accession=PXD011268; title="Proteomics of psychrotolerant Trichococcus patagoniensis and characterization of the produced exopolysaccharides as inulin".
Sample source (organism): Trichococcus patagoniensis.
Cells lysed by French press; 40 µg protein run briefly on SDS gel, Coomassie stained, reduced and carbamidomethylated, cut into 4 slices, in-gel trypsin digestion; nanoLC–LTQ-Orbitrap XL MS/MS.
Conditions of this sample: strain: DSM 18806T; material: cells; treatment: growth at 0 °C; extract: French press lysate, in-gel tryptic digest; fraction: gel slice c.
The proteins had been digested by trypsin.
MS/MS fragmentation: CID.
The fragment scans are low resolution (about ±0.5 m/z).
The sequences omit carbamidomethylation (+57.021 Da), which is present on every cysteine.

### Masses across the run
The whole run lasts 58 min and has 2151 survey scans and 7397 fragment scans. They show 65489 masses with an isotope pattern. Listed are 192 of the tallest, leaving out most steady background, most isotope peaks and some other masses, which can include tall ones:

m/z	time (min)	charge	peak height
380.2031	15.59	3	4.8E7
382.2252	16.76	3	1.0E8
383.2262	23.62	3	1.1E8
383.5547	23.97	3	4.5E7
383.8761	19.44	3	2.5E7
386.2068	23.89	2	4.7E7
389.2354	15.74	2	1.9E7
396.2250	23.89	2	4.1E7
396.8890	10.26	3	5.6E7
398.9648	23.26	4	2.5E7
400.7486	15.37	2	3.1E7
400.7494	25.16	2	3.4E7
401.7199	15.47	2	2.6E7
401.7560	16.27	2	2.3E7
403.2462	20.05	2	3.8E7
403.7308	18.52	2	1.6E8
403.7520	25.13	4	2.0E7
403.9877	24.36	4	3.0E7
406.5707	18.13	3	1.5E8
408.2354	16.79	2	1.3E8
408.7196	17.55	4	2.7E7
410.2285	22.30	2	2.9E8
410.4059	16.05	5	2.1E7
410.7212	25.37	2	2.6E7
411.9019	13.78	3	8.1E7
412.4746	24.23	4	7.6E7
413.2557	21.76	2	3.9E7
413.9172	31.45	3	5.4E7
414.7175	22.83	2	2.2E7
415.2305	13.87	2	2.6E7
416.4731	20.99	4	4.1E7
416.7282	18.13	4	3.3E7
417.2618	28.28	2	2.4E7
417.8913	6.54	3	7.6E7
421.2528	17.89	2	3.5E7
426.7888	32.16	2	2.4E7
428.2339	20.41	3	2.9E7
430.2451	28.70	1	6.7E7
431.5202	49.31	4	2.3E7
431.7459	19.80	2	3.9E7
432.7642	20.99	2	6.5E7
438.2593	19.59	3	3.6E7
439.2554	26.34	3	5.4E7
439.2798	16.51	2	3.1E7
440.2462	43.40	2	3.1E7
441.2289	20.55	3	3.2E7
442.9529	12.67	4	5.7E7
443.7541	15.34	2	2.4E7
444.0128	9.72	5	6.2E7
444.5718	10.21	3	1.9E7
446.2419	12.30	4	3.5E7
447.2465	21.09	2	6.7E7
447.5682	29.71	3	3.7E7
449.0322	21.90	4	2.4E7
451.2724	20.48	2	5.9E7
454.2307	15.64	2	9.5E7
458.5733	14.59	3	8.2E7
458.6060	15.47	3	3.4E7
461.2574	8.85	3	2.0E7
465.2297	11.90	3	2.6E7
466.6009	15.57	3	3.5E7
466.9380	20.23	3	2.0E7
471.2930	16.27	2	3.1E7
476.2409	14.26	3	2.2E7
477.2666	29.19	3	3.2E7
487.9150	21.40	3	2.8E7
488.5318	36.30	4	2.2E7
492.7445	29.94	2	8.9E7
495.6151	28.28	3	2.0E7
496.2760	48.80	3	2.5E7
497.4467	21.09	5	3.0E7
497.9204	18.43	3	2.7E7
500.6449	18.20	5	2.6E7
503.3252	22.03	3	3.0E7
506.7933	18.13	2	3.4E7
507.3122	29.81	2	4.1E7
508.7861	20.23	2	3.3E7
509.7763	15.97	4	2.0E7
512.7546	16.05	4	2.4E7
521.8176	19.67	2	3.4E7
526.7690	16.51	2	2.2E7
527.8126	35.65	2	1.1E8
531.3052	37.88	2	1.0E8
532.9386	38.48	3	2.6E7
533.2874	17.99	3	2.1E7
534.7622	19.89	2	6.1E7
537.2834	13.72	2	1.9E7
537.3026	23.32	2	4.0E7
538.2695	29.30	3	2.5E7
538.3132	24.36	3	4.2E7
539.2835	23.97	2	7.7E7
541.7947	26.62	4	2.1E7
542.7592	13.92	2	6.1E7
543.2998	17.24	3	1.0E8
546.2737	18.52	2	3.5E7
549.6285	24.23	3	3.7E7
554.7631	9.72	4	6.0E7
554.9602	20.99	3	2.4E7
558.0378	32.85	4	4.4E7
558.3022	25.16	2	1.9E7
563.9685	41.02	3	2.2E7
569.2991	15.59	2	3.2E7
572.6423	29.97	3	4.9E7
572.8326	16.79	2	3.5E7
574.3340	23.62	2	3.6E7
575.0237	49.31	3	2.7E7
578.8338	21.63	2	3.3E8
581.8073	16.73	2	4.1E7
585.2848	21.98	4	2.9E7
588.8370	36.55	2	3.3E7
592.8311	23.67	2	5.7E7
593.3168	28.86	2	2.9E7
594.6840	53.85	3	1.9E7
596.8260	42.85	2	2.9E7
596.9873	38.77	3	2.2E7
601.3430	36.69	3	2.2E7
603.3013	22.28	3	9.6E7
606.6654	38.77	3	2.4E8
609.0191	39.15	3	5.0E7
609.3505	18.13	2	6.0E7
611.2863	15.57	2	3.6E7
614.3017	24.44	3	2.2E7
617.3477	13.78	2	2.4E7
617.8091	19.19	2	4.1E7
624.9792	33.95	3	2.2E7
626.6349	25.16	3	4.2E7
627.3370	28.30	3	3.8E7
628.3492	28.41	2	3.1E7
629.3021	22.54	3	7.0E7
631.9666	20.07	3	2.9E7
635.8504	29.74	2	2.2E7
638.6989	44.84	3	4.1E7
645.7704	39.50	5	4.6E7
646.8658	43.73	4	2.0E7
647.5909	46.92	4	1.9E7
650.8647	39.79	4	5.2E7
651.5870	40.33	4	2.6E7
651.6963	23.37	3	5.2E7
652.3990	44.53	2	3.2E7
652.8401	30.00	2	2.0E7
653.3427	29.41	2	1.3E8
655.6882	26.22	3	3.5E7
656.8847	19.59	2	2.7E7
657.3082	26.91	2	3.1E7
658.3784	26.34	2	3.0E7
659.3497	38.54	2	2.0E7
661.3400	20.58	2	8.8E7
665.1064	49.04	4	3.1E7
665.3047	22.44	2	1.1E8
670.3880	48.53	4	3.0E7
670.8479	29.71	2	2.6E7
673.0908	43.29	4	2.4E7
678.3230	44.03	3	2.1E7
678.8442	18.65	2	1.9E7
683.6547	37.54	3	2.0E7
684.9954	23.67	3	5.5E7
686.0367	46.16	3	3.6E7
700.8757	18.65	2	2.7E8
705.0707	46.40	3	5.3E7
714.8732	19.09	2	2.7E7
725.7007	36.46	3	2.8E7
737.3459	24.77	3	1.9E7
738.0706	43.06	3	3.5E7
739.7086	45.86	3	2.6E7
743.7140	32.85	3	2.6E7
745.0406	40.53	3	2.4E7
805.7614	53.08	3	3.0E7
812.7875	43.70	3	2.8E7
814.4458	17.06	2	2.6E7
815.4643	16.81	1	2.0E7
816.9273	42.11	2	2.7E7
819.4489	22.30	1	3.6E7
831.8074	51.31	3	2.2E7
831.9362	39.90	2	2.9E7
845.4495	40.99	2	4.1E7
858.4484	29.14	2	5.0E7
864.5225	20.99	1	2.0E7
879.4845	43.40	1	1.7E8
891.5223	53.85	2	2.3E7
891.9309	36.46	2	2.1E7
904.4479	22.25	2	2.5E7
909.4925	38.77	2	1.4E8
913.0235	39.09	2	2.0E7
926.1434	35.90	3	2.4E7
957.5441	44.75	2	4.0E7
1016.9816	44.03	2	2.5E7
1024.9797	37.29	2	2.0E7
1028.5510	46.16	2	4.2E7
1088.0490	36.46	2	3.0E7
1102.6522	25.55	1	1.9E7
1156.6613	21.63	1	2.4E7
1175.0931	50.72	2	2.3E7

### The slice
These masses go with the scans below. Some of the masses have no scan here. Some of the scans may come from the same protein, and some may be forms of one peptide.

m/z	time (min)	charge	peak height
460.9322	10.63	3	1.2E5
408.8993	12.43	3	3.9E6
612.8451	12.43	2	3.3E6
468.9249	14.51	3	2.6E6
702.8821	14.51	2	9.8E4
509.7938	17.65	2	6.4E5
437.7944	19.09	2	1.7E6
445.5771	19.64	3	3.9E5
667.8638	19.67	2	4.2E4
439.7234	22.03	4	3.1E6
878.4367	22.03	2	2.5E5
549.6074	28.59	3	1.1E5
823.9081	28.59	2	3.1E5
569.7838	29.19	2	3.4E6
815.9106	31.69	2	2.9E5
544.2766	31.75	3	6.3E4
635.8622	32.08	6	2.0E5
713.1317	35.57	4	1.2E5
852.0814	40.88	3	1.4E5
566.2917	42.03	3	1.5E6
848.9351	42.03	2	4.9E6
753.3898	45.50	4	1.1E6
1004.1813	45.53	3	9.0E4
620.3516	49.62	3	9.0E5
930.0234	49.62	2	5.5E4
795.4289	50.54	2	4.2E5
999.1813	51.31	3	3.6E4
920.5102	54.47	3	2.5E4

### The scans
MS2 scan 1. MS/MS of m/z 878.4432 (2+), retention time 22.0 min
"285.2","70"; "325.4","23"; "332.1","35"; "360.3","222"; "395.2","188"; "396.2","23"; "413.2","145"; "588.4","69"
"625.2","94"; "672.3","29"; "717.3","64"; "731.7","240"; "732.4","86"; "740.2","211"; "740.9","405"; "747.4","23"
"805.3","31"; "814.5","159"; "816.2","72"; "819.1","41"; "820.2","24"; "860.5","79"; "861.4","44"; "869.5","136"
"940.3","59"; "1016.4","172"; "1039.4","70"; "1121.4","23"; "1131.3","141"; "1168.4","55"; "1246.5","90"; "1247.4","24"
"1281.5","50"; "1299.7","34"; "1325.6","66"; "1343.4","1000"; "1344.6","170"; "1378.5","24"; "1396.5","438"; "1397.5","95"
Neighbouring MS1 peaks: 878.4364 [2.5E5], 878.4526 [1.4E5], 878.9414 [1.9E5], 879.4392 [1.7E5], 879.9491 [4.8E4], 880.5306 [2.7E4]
Marked peaks:
m/z 360.3: y3 +GQR
m/z 588.4: y5 +ID
m/z 717.3: y6 +E
m/z 816.2: y7 +V
m/z 1016.4: y9 +TV
m/z 1131.3: y10 +D
m/z 1246.5: y11 +D
m/z 1343.4: y12 +P
m/z 672.3: y12^2
m/z 740.9: y13^2 +H
m/z 814.5: y14^2 +F
m/z 413.2: b3 +KFH
m/z 625.2: b5 +PD
m/z 740.2: b6 +D
m/z 940.3: b8 +TV
m/z 1039.4: b9 +V
m/z 1168.4: b10 +E
m/z 1281.5: b11 +I
m/z 1396.5: b12 +D
m/z 285.2: y2-H2O
m/z 1325.6: y12-H2O
m/z 731.7: y13-H2O^2
m/z 805.3: y14-H2O^2
m/z 395.2: b3-H2O
m/z 1378.5: b12-H2O
m/z 869.5: parent-H2O^2
m/z 1247.4: y11+i
m/z 1397.5: b12+i
Top candidate: KFHPDDTVVEIDGQR
Confidence: 0.99
Source protein: 3-deoxy-D-arabinoheptulosonate-7-phosphate synthase (C8U37_10596, A0A2T5IN00)

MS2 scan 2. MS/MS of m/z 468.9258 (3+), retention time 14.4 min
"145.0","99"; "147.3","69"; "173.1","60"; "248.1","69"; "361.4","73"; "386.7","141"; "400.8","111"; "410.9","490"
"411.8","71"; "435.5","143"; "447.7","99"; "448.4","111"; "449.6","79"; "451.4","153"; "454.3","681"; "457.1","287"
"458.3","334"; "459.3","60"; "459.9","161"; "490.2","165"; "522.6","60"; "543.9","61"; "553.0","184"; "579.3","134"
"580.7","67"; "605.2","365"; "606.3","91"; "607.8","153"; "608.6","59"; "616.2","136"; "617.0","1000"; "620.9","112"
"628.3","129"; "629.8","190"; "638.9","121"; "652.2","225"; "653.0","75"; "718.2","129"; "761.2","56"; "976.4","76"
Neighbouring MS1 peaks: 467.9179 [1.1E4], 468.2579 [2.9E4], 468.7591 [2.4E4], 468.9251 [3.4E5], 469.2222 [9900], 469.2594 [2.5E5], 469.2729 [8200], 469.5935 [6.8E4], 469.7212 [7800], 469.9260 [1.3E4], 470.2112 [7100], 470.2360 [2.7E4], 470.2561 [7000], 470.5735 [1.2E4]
Marked peaks:
m/z 147.3: y1 +K
m/z 248.1: y2 +T
m/z 361.4: y3 +L
m/z 490.2: y4 +E
m/z 605.2: y5 +D
m/z 718.2: y6 +I
m/z 976.4: y8 +EE
m/z 553.0: y9^2 +K
m/z 617.0: y10^2 +K
m/z 652.2: y11^2 +A
m/z 435.5: y11^3
m/z 173.1: b2 +TA
m/z 400.8: b7^2
m/z 458.3: b8^2 +D
m/z 522.6: b9^2 +E
m/z 579.3: b10^2 +L
m/z 386.7: b10^3
m/z 629.8: b11^2 +T
m/z 543.9: y9-H2O^2
m/z 607.8: y10-H2O^2
m/z 620.9: b11-H2O^2
m/z 145.0: a2
m/z 606.3: y5+i
Top candidate: TAKKEEIDELTK
Confidence: 0.99
Source protein: 3-deoxy-D-arabinoheptulosonate-7-phosphate synthase (C8U37_10596, A0A2T5IN00)

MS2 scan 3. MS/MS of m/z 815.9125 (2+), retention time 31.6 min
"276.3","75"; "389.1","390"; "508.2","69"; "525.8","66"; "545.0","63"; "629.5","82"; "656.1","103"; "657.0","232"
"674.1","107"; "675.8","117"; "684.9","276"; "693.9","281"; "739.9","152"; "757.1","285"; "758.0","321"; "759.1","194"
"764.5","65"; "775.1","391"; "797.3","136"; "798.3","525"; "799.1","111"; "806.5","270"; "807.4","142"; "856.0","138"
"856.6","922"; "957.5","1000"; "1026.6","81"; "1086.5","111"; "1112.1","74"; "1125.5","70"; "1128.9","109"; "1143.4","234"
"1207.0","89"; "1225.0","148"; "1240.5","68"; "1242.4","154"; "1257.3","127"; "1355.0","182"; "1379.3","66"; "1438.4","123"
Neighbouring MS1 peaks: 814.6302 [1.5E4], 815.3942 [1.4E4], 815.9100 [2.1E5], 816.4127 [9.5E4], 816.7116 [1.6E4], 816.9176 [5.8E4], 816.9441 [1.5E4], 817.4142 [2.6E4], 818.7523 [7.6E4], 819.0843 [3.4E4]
Marked peaks:
m/z 389.1: y3 +LTR
m/z 856.6: y7
m/z 957.5: y8 +T
m/z 1086.5: y9 +E
m/z 1143.4: y10 +G
m/z 1257.3: y11 +N
m/z 629.5: y11^2
m/z 693.9: y12^2 +E
m/z 545.0: b5
m/z 674.1: b6 +E
m/z 775.1: b7 +T
m/z 1242.4: b11
m/z 1125.5: y10-H2O
m/z 1240.5: y11-NH3
m/z 684.9: y12-H2O^2
m/z 656.1: b6-H2O
m/z 657.0: b6-NH3
m/z 757.1: b7-H2O
m/z 758.0: b7-NH3
m/z 1112.1: b10-NH3
m/z 1438.4: b13-H2O
m/z 806.5: parent-H2O^2
Top candidate: LMENGETPEQILTR
Confidence: 0.99
Source protein: 33 kDa chaperonin (hslO, A0A2T5IPB4)

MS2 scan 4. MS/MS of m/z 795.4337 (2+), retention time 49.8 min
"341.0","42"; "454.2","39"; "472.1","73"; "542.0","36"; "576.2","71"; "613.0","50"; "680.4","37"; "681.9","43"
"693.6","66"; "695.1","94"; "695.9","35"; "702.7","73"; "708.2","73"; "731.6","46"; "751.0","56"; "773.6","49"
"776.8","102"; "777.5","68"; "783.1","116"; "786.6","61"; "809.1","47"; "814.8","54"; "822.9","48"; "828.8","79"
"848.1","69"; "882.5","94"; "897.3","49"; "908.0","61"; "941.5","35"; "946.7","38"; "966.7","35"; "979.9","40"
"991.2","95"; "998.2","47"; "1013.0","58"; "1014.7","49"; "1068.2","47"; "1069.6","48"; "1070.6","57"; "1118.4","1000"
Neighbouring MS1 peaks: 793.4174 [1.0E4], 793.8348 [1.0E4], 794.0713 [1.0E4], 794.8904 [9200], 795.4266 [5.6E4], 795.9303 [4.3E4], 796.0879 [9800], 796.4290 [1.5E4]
Marked peaks:
m/z 708.2: y6
m/z 1118.4: y10
m/z 695.1: y13^2 +TGL
m/z 472.1: b5
m/z 882.5: b9
m/z 341.0: b4-H2O
m/z 454.2: b5-H2O
Top candidate: EATGLPIVTELMSTK
Confidence: 0.90
Source protein: 3-deoxy-D-arabinoheptulosonate-7-phosphate synthase (C8U37_10596, A0A2T5IN00)

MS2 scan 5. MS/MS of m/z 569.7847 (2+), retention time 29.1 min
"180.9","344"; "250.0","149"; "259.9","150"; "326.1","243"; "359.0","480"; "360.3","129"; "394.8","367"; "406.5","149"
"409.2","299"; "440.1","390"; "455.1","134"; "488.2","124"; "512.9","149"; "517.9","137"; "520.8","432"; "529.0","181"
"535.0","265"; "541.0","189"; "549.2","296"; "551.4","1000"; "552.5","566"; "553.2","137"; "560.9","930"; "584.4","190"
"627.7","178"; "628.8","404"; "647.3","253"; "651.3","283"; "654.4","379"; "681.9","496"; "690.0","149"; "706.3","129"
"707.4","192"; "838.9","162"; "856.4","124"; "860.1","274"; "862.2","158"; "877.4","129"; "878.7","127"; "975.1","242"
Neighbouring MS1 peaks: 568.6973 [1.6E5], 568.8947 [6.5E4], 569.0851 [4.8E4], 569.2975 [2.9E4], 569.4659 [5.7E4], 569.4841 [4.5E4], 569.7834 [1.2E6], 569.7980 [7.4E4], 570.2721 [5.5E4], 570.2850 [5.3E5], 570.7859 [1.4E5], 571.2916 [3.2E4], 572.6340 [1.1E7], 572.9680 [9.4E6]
Marked peaks:
m/z 488.2: y4
m/z 877.4: y7 +QNF
m/z 512.9: y8^2 +M[Oxidation]
m/z 651.3: b5
m/z 560.9: parent-H2O^2
Top candidate: NM[Oxidation]QNFDLLK
Confidence: 0.50
Source protein: 3-deoxy-D-arabinoheptulosonate-7-phosphate synthase (C8U37_10596, A0A2T5IN00), if the peptide is right

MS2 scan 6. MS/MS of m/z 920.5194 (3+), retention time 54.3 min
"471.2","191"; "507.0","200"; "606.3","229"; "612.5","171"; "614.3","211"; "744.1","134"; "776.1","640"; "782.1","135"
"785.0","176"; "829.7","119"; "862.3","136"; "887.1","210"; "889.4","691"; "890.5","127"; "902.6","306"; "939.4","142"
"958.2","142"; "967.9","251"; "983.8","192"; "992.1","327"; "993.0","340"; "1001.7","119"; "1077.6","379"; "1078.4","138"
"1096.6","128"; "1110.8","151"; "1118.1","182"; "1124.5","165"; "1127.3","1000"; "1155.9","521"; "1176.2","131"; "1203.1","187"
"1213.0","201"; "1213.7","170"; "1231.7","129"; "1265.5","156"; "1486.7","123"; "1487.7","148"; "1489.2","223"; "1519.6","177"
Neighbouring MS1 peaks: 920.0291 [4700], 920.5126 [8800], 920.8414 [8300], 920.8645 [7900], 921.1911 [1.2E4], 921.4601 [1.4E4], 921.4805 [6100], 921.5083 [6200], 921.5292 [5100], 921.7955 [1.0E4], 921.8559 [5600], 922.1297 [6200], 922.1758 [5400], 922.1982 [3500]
Marked peaks:
m/z 507.0: y5
m/z 606.3: y6 +V
m/z 776.1: y8 +GL
m/z 889.4: y9 +L
m/z 967.9: y19^2
m/z 614.3: b6
m/z 993.0: b19^2
m/z 1077.6: b21^2 +GL
m/z 1127.3: b22^2 +V
m/z 1155.9: b23^2 +G
m/z 1213.0: b24^2 +D
m/z 1118.1: b22-H2O^2
m/z 890.5: y9+i
Top candidate: LTDKGVIVSPVIGETM[Oxidation]TILGLVGDTSK
Confidence: 0.90
Source protein: 3-deoxy-D-arabinoheptulosonate-7-phosphate synthase (C8U37_10596, A0A2T5IN00)

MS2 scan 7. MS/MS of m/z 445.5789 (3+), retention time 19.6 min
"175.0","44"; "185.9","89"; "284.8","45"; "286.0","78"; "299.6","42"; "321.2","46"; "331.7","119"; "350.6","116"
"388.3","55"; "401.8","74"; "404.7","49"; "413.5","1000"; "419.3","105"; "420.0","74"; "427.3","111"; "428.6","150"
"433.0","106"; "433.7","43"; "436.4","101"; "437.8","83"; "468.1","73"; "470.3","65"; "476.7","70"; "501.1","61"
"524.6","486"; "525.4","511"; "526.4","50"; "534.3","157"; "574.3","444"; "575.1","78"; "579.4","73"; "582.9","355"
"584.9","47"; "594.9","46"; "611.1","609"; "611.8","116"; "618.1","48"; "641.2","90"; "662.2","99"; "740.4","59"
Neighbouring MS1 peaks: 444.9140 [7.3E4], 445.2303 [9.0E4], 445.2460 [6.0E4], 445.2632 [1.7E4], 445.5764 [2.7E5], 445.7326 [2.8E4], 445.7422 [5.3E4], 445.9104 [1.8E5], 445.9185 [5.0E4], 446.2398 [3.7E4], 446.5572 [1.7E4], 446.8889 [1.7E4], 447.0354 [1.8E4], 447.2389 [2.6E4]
Marked peaks:
m/z 175.0: y1 +R
m/z 470.3: y4 +THG
m/z 641.2: y6 +GN
m/z 321.2: y6^2
m/z 740.4: y7 +V
m/z 476.7: y9^2 +IV
m/z 525.4: y10^2 +P
m/z 350.6: y10^3
m/z 582.9: y11^2 +D
m/z 611.1: y12^2 +G
m/z 286.0: b3 +IGD
m/z 433.0: b9^2
Top candidate: IGDPIVVGNTHGR
Confidence: 0.99
Source protein: Translation initiation factor IF-2 (infB, A0A2T5IKA0)

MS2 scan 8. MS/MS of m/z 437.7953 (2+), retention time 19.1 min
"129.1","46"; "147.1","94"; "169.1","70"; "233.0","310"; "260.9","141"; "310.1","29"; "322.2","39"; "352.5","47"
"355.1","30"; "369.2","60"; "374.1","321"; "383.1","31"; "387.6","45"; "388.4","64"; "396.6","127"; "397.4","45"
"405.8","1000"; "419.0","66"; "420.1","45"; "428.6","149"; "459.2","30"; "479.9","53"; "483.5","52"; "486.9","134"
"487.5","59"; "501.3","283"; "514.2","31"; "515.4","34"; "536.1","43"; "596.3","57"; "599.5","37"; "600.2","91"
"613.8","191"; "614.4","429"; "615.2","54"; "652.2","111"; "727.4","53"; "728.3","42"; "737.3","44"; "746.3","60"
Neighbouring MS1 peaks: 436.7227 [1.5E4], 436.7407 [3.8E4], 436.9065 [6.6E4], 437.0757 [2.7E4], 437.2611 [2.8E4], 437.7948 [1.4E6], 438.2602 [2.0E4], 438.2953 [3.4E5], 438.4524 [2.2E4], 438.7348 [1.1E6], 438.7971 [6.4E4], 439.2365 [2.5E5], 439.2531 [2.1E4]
Marked peaks:
m/z 147.1: y1 +K
m/z 388.4: y3 +LK
m/z 501.3: y4 +I
m/z 614.4: y5 +I
m/z 727.4: y6 +I
m/z 260.9: b2 +M[Oxidation]I
m/z 374.1: b3 +I
m/z 600.2: b5 +IL
m/z 129.1: y1-H2O
m/z 233.0: a2
m/z 459.2: a4
m/z 428.6: parent-H2O^2
Top candidate: M[Oxidation]IIILKK
Confidence: 0.99
Source protein: 3-deoxy-D-arabinoheptulosonate-7-phosphate synthase (C8U37_10596, A0A2T5IN00)

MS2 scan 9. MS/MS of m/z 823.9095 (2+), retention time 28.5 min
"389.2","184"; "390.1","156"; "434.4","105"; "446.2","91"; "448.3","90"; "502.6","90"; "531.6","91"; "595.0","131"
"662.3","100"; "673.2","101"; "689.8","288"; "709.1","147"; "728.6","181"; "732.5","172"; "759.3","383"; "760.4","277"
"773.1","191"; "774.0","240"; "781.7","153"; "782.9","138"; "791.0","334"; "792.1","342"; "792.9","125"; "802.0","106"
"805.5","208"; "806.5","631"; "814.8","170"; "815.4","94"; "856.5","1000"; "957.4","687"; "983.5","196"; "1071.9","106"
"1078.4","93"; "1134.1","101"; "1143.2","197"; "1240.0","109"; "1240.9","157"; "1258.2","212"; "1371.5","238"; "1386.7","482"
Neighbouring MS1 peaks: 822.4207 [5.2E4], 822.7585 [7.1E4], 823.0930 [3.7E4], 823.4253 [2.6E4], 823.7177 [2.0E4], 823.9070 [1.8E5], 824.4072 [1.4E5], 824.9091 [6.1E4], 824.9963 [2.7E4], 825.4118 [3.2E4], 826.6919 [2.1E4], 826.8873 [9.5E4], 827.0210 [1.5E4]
Compared with scan 3, the neutral mass is about 15.99 Da heavier. Recurring here: scan 3's y3, y7, y8 and y10. Shifted by that mass: that scan's b7 to 791.0.
Marked peaks:
m/z 389.2: y3 +LTR
m/z 759.3: y6 +EQI
m/z 856.5: y7 +P
m/z 957.4: y8 +T
m/z 1143.2: y10 +GE
m/z 1386.7: y12 +EN
m/z 791.0: b7
m/z 1371.5: b12
m/z 673.2: b6-NH3
m/z 773.1: b7-H2O
m/z 814.8: parent-H2O^2
Top candidate: LM[Oxidation]ENGETPEQILTR
Confidence: 0.99
Source protein: 33 kDa chaperonin (hslO, A0A2T5IPB4)

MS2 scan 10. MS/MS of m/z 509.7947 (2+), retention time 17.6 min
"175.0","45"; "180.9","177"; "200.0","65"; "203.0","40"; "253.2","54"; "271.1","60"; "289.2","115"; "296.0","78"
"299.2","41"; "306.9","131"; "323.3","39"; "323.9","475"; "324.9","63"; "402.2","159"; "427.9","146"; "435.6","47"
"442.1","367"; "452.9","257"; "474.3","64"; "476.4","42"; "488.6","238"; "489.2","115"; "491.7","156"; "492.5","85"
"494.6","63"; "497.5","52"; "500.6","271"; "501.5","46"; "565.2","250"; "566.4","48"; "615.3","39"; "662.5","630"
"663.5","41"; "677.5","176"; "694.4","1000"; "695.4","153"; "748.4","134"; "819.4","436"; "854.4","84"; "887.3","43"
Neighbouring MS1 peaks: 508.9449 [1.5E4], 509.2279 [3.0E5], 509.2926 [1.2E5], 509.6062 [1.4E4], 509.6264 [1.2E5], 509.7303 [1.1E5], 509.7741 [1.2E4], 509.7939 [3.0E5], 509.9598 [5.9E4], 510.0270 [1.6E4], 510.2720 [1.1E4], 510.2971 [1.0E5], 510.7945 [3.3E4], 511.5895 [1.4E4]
Marked peaks:
m/z 175.0: y1 +R
m/z 677.5: y6
m/z 748.4: y7 +A
m/z 819.4: y8 +A
m/z 474.3: y9^2 +K
m/z 200.0: b2 +AK
m/z 253.2: b3-H2O
m/z 500.6: parent-H2O^2
Top candidate: AKAAGANFLR
Confidence: 0.99
Source protein: 3-deoxy-D-arabinoheptulosonate-7-phosphate synthase (C8U37_10596, A0A2T5IN00)

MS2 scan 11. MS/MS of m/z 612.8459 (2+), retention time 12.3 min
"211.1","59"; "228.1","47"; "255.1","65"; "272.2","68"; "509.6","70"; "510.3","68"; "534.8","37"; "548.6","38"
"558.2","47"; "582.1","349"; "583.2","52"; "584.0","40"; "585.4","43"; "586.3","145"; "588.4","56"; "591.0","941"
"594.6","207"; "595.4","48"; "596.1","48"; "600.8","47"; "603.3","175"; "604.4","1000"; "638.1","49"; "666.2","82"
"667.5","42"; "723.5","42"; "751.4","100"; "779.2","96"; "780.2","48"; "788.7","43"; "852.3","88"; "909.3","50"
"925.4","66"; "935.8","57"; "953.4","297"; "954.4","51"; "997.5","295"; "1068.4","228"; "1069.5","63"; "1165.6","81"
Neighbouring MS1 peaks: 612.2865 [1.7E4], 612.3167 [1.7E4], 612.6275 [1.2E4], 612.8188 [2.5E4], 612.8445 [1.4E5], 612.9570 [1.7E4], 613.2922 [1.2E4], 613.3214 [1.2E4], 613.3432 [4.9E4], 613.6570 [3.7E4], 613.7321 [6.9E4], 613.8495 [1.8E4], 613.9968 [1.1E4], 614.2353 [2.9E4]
Marked peaks:
m/z 272.2: y2 +PR
m/z 997.5: y10
m/z 1068.4: y11 +A
m/z 534.8: y11^2
m/z 228.1: b2 +RA
m/z 510.3: b5 +PGQ
m/z 638.1: b7 +GA
m/z 751.4: b8 +L
m/z 852.3: b9 +T
m/z 953.4: b10 +T
m/z 255.1: y2-NH3
m/z 211.1: b2-NH3
m/z 723.5: a8
m/z 925.4: a10
m/z 954.4: b10+i
m/z 1069.5: y11+i
Top candidate: RAPGQGALTTPR
Confidence: 0.99
Source protein: Chorismate synthase (aroC, A0A2T5IN05)

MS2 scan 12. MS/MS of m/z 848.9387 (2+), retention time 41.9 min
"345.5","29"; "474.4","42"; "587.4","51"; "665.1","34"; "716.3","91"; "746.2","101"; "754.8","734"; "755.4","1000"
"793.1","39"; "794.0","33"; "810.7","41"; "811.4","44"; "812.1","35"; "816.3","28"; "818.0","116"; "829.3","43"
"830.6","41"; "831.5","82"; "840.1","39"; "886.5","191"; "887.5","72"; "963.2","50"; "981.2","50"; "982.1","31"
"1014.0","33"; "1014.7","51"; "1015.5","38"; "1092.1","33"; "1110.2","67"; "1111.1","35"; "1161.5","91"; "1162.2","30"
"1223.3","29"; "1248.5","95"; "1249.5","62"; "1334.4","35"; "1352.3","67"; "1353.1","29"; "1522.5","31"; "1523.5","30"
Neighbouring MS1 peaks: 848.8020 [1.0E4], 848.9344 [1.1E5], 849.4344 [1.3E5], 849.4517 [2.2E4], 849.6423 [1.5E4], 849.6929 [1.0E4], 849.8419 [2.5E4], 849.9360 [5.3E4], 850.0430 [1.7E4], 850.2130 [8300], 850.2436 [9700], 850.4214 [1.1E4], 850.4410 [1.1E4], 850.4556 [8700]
Marked peaks:
m/z 474.4: y4
m/z 587.4: y5 +L
m/z 716.3: y6 +E
m/z 829.3: y7 +L
m/z 886.5: y8 +G
m/z 1161.5: y10 +FQ
m/z 1248.5: y11 +S
m/z 754.8: y13^2 +PY
m/z 981.2: b9
m/z 1223.3: b11 +EL
m/z 1522.5: b14 +EGL
m/z 665.1: b6-H2O
m/z 793.1: b7-H2O
m/z 1334.4: b12-H2O
m/z 746.2: y13-H2O^2 or y13-NH3^2
m/z 887.5: y8+i
m/z 982.1: b9+i
m/z 1249.5: y11+i
m/z 1523.5: b14+i
Top candidate: TSPYSFQGLELEGLR
Confidence: 0.99
Source protein: 3-deoxy-D-arabinoheptulosonate-7-phosphate synthase (C8U37_10596, A0A2T5IN00)

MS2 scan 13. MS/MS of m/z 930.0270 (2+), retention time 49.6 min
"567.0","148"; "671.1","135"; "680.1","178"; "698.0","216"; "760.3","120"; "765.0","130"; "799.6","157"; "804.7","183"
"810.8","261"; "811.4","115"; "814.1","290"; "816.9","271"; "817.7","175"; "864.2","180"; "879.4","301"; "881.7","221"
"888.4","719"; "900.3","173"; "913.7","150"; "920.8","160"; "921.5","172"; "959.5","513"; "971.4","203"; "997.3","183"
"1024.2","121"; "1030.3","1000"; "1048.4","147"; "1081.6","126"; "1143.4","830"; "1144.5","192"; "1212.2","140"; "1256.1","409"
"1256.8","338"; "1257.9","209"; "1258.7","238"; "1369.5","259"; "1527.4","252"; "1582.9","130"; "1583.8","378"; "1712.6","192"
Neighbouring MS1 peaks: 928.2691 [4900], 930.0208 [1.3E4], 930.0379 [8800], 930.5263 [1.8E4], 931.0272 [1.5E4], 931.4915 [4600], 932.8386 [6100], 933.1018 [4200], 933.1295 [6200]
Marked peaks:
m/z 760.3: y6
m/z 888.4: y8 +AG
m/z 959.5: y9 +A
m/z 1030.3: y10 +A
m/z 1143.4: y11 +L
m/z 1256.8: y12 +L
m/z 1369.5: y13 +L
m/z 814.1: y16^2 +VGT
m/z 879.4: y17^2 +M
m/z 900.3: b9
m/z 971.4: b10 +A
m/z 1583.8: b16
m/z 1712.6: b17 +E
m/z 698.0: b7-H2O
m/z 811.4: b8-H2O
m/z 920.8: parent-H2O^2
m/z 1144.5: y11+i
m/z 1257.9: y12+i
Top candidate: TMVGTLLLAAAGLKNEEK
Confidence: 0.99
Source protein: 33 kDa chaperonin (hslO, A0A2T5IPB4)

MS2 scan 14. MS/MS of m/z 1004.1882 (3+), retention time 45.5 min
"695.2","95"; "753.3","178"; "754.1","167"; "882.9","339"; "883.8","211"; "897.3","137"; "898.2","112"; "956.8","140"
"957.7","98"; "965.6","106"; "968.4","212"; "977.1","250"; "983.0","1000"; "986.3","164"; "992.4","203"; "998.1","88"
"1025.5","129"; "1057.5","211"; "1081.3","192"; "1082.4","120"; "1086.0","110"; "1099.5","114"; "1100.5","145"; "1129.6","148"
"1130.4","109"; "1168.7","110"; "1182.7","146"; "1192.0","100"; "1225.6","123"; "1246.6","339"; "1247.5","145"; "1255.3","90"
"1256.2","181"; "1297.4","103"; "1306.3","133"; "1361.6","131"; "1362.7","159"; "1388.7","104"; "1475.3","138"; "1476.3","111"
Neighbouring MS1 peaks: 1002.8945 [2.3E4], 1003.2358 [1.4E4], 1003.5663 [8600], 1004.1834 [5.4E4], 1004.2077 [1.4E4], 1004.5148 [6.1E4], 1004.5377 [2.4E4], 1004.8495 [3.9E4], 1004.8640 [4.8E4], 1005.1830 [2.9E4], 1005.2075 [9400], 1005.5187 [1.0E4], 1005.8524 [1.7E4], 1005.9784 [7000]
Marked peaks:
m/z 753.3: y7
m/z 897.3: y9 +GS
m/z 1099.5: y11 +TT
m/z 1246.6: y12 +M[Oxidation]
m/z 1361.6: y13 +D
m/z 965.6: y18^2
m/z 1192.0: y22^2
m/z 968.4: b8
m/z 1081.3: b9 +L
m/z 1388.7: b12 +SGY
m/z 882.9: b15^2 +FND
m/z 1057.5: b18^2 +M[Oxidation]TT
m/z 1086.0: b19^2 +G
m/z 1129.6: b20^2 +S
m/z 1225.6: b11 or b22-H2O^2
m/z 1082.4: b9+i
m/z 1247.5: y12+i
Top candidate: KEKDQPEILSGYFNDM[Oxidation]TTGSPLAAIIR
Confidence: 0.99
Source protein: Chorismate synthase (aroC, A0A2T5IN05)

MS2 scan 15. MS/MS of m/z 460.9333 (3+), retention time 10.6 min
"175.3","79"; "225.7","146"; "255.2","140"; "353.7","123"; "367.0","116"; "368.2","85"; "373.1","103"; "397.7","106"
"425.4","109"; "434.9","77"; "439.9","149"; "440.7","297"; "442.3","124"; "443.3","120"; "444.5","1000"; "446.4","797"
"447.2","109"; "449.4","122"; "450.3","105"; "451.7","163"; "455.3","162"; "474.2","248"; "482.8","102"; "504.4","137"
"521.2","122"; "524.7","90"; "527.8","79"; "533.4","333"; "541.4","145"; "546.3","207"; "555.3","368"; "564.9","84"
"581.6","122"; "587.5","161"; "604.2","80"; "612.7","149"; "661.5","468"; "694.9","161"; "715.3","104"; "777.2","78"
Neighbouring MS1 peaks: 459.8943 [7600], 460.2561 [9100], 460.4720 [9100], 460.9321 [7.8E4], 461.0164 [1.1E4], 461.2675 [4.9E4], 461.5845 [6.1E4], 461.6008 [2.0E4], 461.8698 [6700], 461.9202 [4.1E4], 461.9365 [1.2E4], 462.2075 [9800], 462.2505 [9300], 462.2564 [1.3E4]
Marked peaks:
m/z 175.3: y1 +R
m/z 373.1: y3 +TP
m/z 474.2: y4 +T
m/z 587.5: y5 +L
m/z 715.3: y7 +GA
m/z 612.7: y12^2
m/z 397.7: b8^2
m/z 555.3: b11^2 +LTT
m/z 255.2: y2-NH3
m/z 521.2: b5-NH3
m/z 455.3: parent-H2O^3
Top candidate: RRAPGQGALTTPR
Confidence: 0.99
Source protein: Chorismate synthase (aroC, A0A2T5IN05)

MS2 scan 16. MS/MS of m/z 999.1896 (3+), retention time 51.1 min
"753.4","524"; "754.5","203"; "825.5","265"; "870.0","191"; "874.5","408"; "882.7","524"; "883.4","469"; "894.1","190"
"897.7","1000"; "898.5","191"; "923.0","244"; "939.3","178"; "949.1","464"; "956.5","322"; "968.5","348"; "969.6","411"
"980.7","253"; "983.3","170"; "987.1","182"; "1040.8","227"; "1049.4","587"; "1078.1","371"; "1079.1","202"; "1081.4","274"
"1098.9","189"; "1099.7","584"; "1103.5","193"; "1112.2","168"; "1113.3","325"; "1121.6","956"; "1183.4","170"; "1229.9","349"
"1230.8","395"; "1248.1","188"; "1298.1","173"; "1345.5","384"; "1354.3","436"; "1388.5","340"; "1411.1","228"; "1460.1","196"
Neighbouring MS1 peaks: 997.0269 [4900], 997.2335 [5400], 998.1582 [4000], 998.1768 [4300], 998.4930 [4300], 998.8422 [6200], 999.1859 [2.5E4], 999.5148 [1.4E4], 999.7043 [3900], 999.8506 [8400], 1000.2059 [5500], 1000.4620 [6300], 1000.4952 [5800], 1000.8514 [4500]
Marked peaks:
m/z 753.4: y7
m/z 897.7: y9 +GS
m/z 1099.7: y11 +TT
m/z 1230.8: y12 +M
m/z 1183.4: y22^2
m/z 956.5: y26^3
m/z 968.5: b8
m/z 1081.4: b9 +L
m/z 1388.5: b12 +SGY
m/z 825.5: b14^2 +FN
m/z 882.7: b15^2 +D
m/z 1049.4: b18^2 +MTT
m/z 1078.1: b19^2 +G
m/z 1121.6: b20^2 +S
m/z 1298.1: b24^2
m/z 1354.3: b25^2 +I
m/z 1411.1: b26^2 +I
m/z 980.7: y10-H2O
m/z 939.3: b16-H2O^2
m/z 754.5: y7+i
m/z 898.5: y9+i
Top candidate: KEKDQPEILSGYFNDMTTGSPLAAIIR at M+1
Confidence: 0.95
Source protein: Chorismate synthase (aroC, A0A2T5IN05)

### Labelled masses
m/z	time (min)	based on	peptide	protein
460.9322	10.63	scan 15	RRAPGQGALTTPR	aroC
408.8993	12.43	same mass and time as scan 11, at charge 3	RAPGQGALTTPR	aroC
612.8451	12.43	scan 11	RAPGQGALTTPR	aroC
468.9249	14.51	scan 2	TAKKEEIDELTK	3-deoxy-D-arabinoheptulosonate-7-phosphate synthase (A0A2T5IN00)
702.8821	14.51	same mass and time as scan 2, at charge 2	TAKKEEIDELTK	3-deoxy-D-arabinoheptulosonate-7-phosphate synthase (A0A2T5IN00)
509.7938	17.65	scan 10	AKAAGANFLR	3-deoxy-D-arabinoheptulosonate-7-phosphate synthase (A0A2T5IN00)
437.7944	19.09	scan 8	M[Oxidation]IIILKK	3-deoxy-D-arabinoheptulosonate-7-phosphate synthase (A0A2T5IN00)
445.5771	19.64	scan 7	IGDPIVVGNTHGR	infB
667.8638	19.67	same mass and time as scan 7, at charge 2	IGDPIVVGNTHGR	infB
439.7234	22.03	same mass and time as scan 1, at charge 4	KFHPDDTVVEIDGQR	3-deoxy-D-arabinoheptulosonate-7-phosphate synthase (A0A2T5IN00)
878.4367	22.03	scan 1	KFHPDDTVVEIDGQR	3-deoxy-D-arabinoheptulosonate-7-phosphate synthase (A0A2T5IN00)
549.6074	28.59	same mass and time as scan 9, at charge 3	LM[Oxidation]ENGETPEQILTR	hslO
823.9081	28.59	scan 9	LM[Oxidation]ENGETPEQILTR	hslO
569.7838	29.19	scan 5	NM[Oxidation]QNFDLLK (uncertain)	3-deoxy-D-arabinoheptulosonate-7-phosphate synthase (A0A2T5IN00), if the peptide is right
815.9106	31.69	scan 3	LMENGETPEQILTR	hslO
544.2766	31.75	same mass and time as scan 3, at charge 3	LMENGETPEQILTR	hslO
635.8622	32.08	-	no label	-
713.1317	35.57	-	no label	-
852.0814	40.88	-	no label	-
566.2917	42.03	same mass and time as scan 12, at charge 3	TSPYSFQGLELEGLR	3-deoxy-D-arabinoheptulosonate-7-phosphate synthase (A0A2T5IN00)
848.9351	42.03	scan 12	TSPYSFQGLELEGLR	3-deoxy-D-arabinoheptulosonate-7-phosphate synthase (A0A2T5IN00)
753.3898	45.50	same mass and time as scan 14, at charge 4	KEKDQPEILSGYFNDM[Oxidation]TTGSPLAAIIR	aroC
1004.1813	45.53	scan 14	KEKDQPEILSGYFNDM[Oxidation]TTGSPLAAIIR	aroC
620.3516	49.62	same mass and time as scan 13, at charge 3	TMVGTLLLAAAGLKNEEK	hslO
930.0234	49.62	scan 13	TMVGTLLLAAAGLKNEEK	hslO
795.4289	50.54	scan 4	EATGLPIVTELMSTK	3-deoxy-D-arabinoheptulosonate-7-phosphate synthase (A0A2T5IN00)
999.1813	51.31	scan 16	KEKDQPEILSGYFNDMTTGSPLAAIIR at M+1	aroC
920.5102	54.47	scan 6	LTDKGVIVSPVIGETM[Oxidation]TILGLVGDTSK	3-deoxy-D-arabinoheptulosonate-7-phosphate synthase (A0A2T5IN00)

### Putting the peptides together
- Scans 1, 2, 4, 6, 8, 10 and 12: 7 peptides of 3-deoxy-D-arabinoheptulosonate-7-phosphate synthase (C8U37_10596, A0A2T5IN00). These scans cover residues 1-19, 21-47, 75-89, 117-126, 134-148 and 155-169 of its 341 residues. Scan 5 may belong here too.
- Scans 3, 9 and 13: 2 peptides of 33 kDa chaperonin (hslO, A0A2T5IPB4). These scans cover residues 46-63 and 206-219 of its 300 residues.
- Scans 11, 14, 15 and 16: 3 peptides of Chorismate synthase (aroC, A0A2T5IN05). These scans cover residues 46-85 of its 365 residues.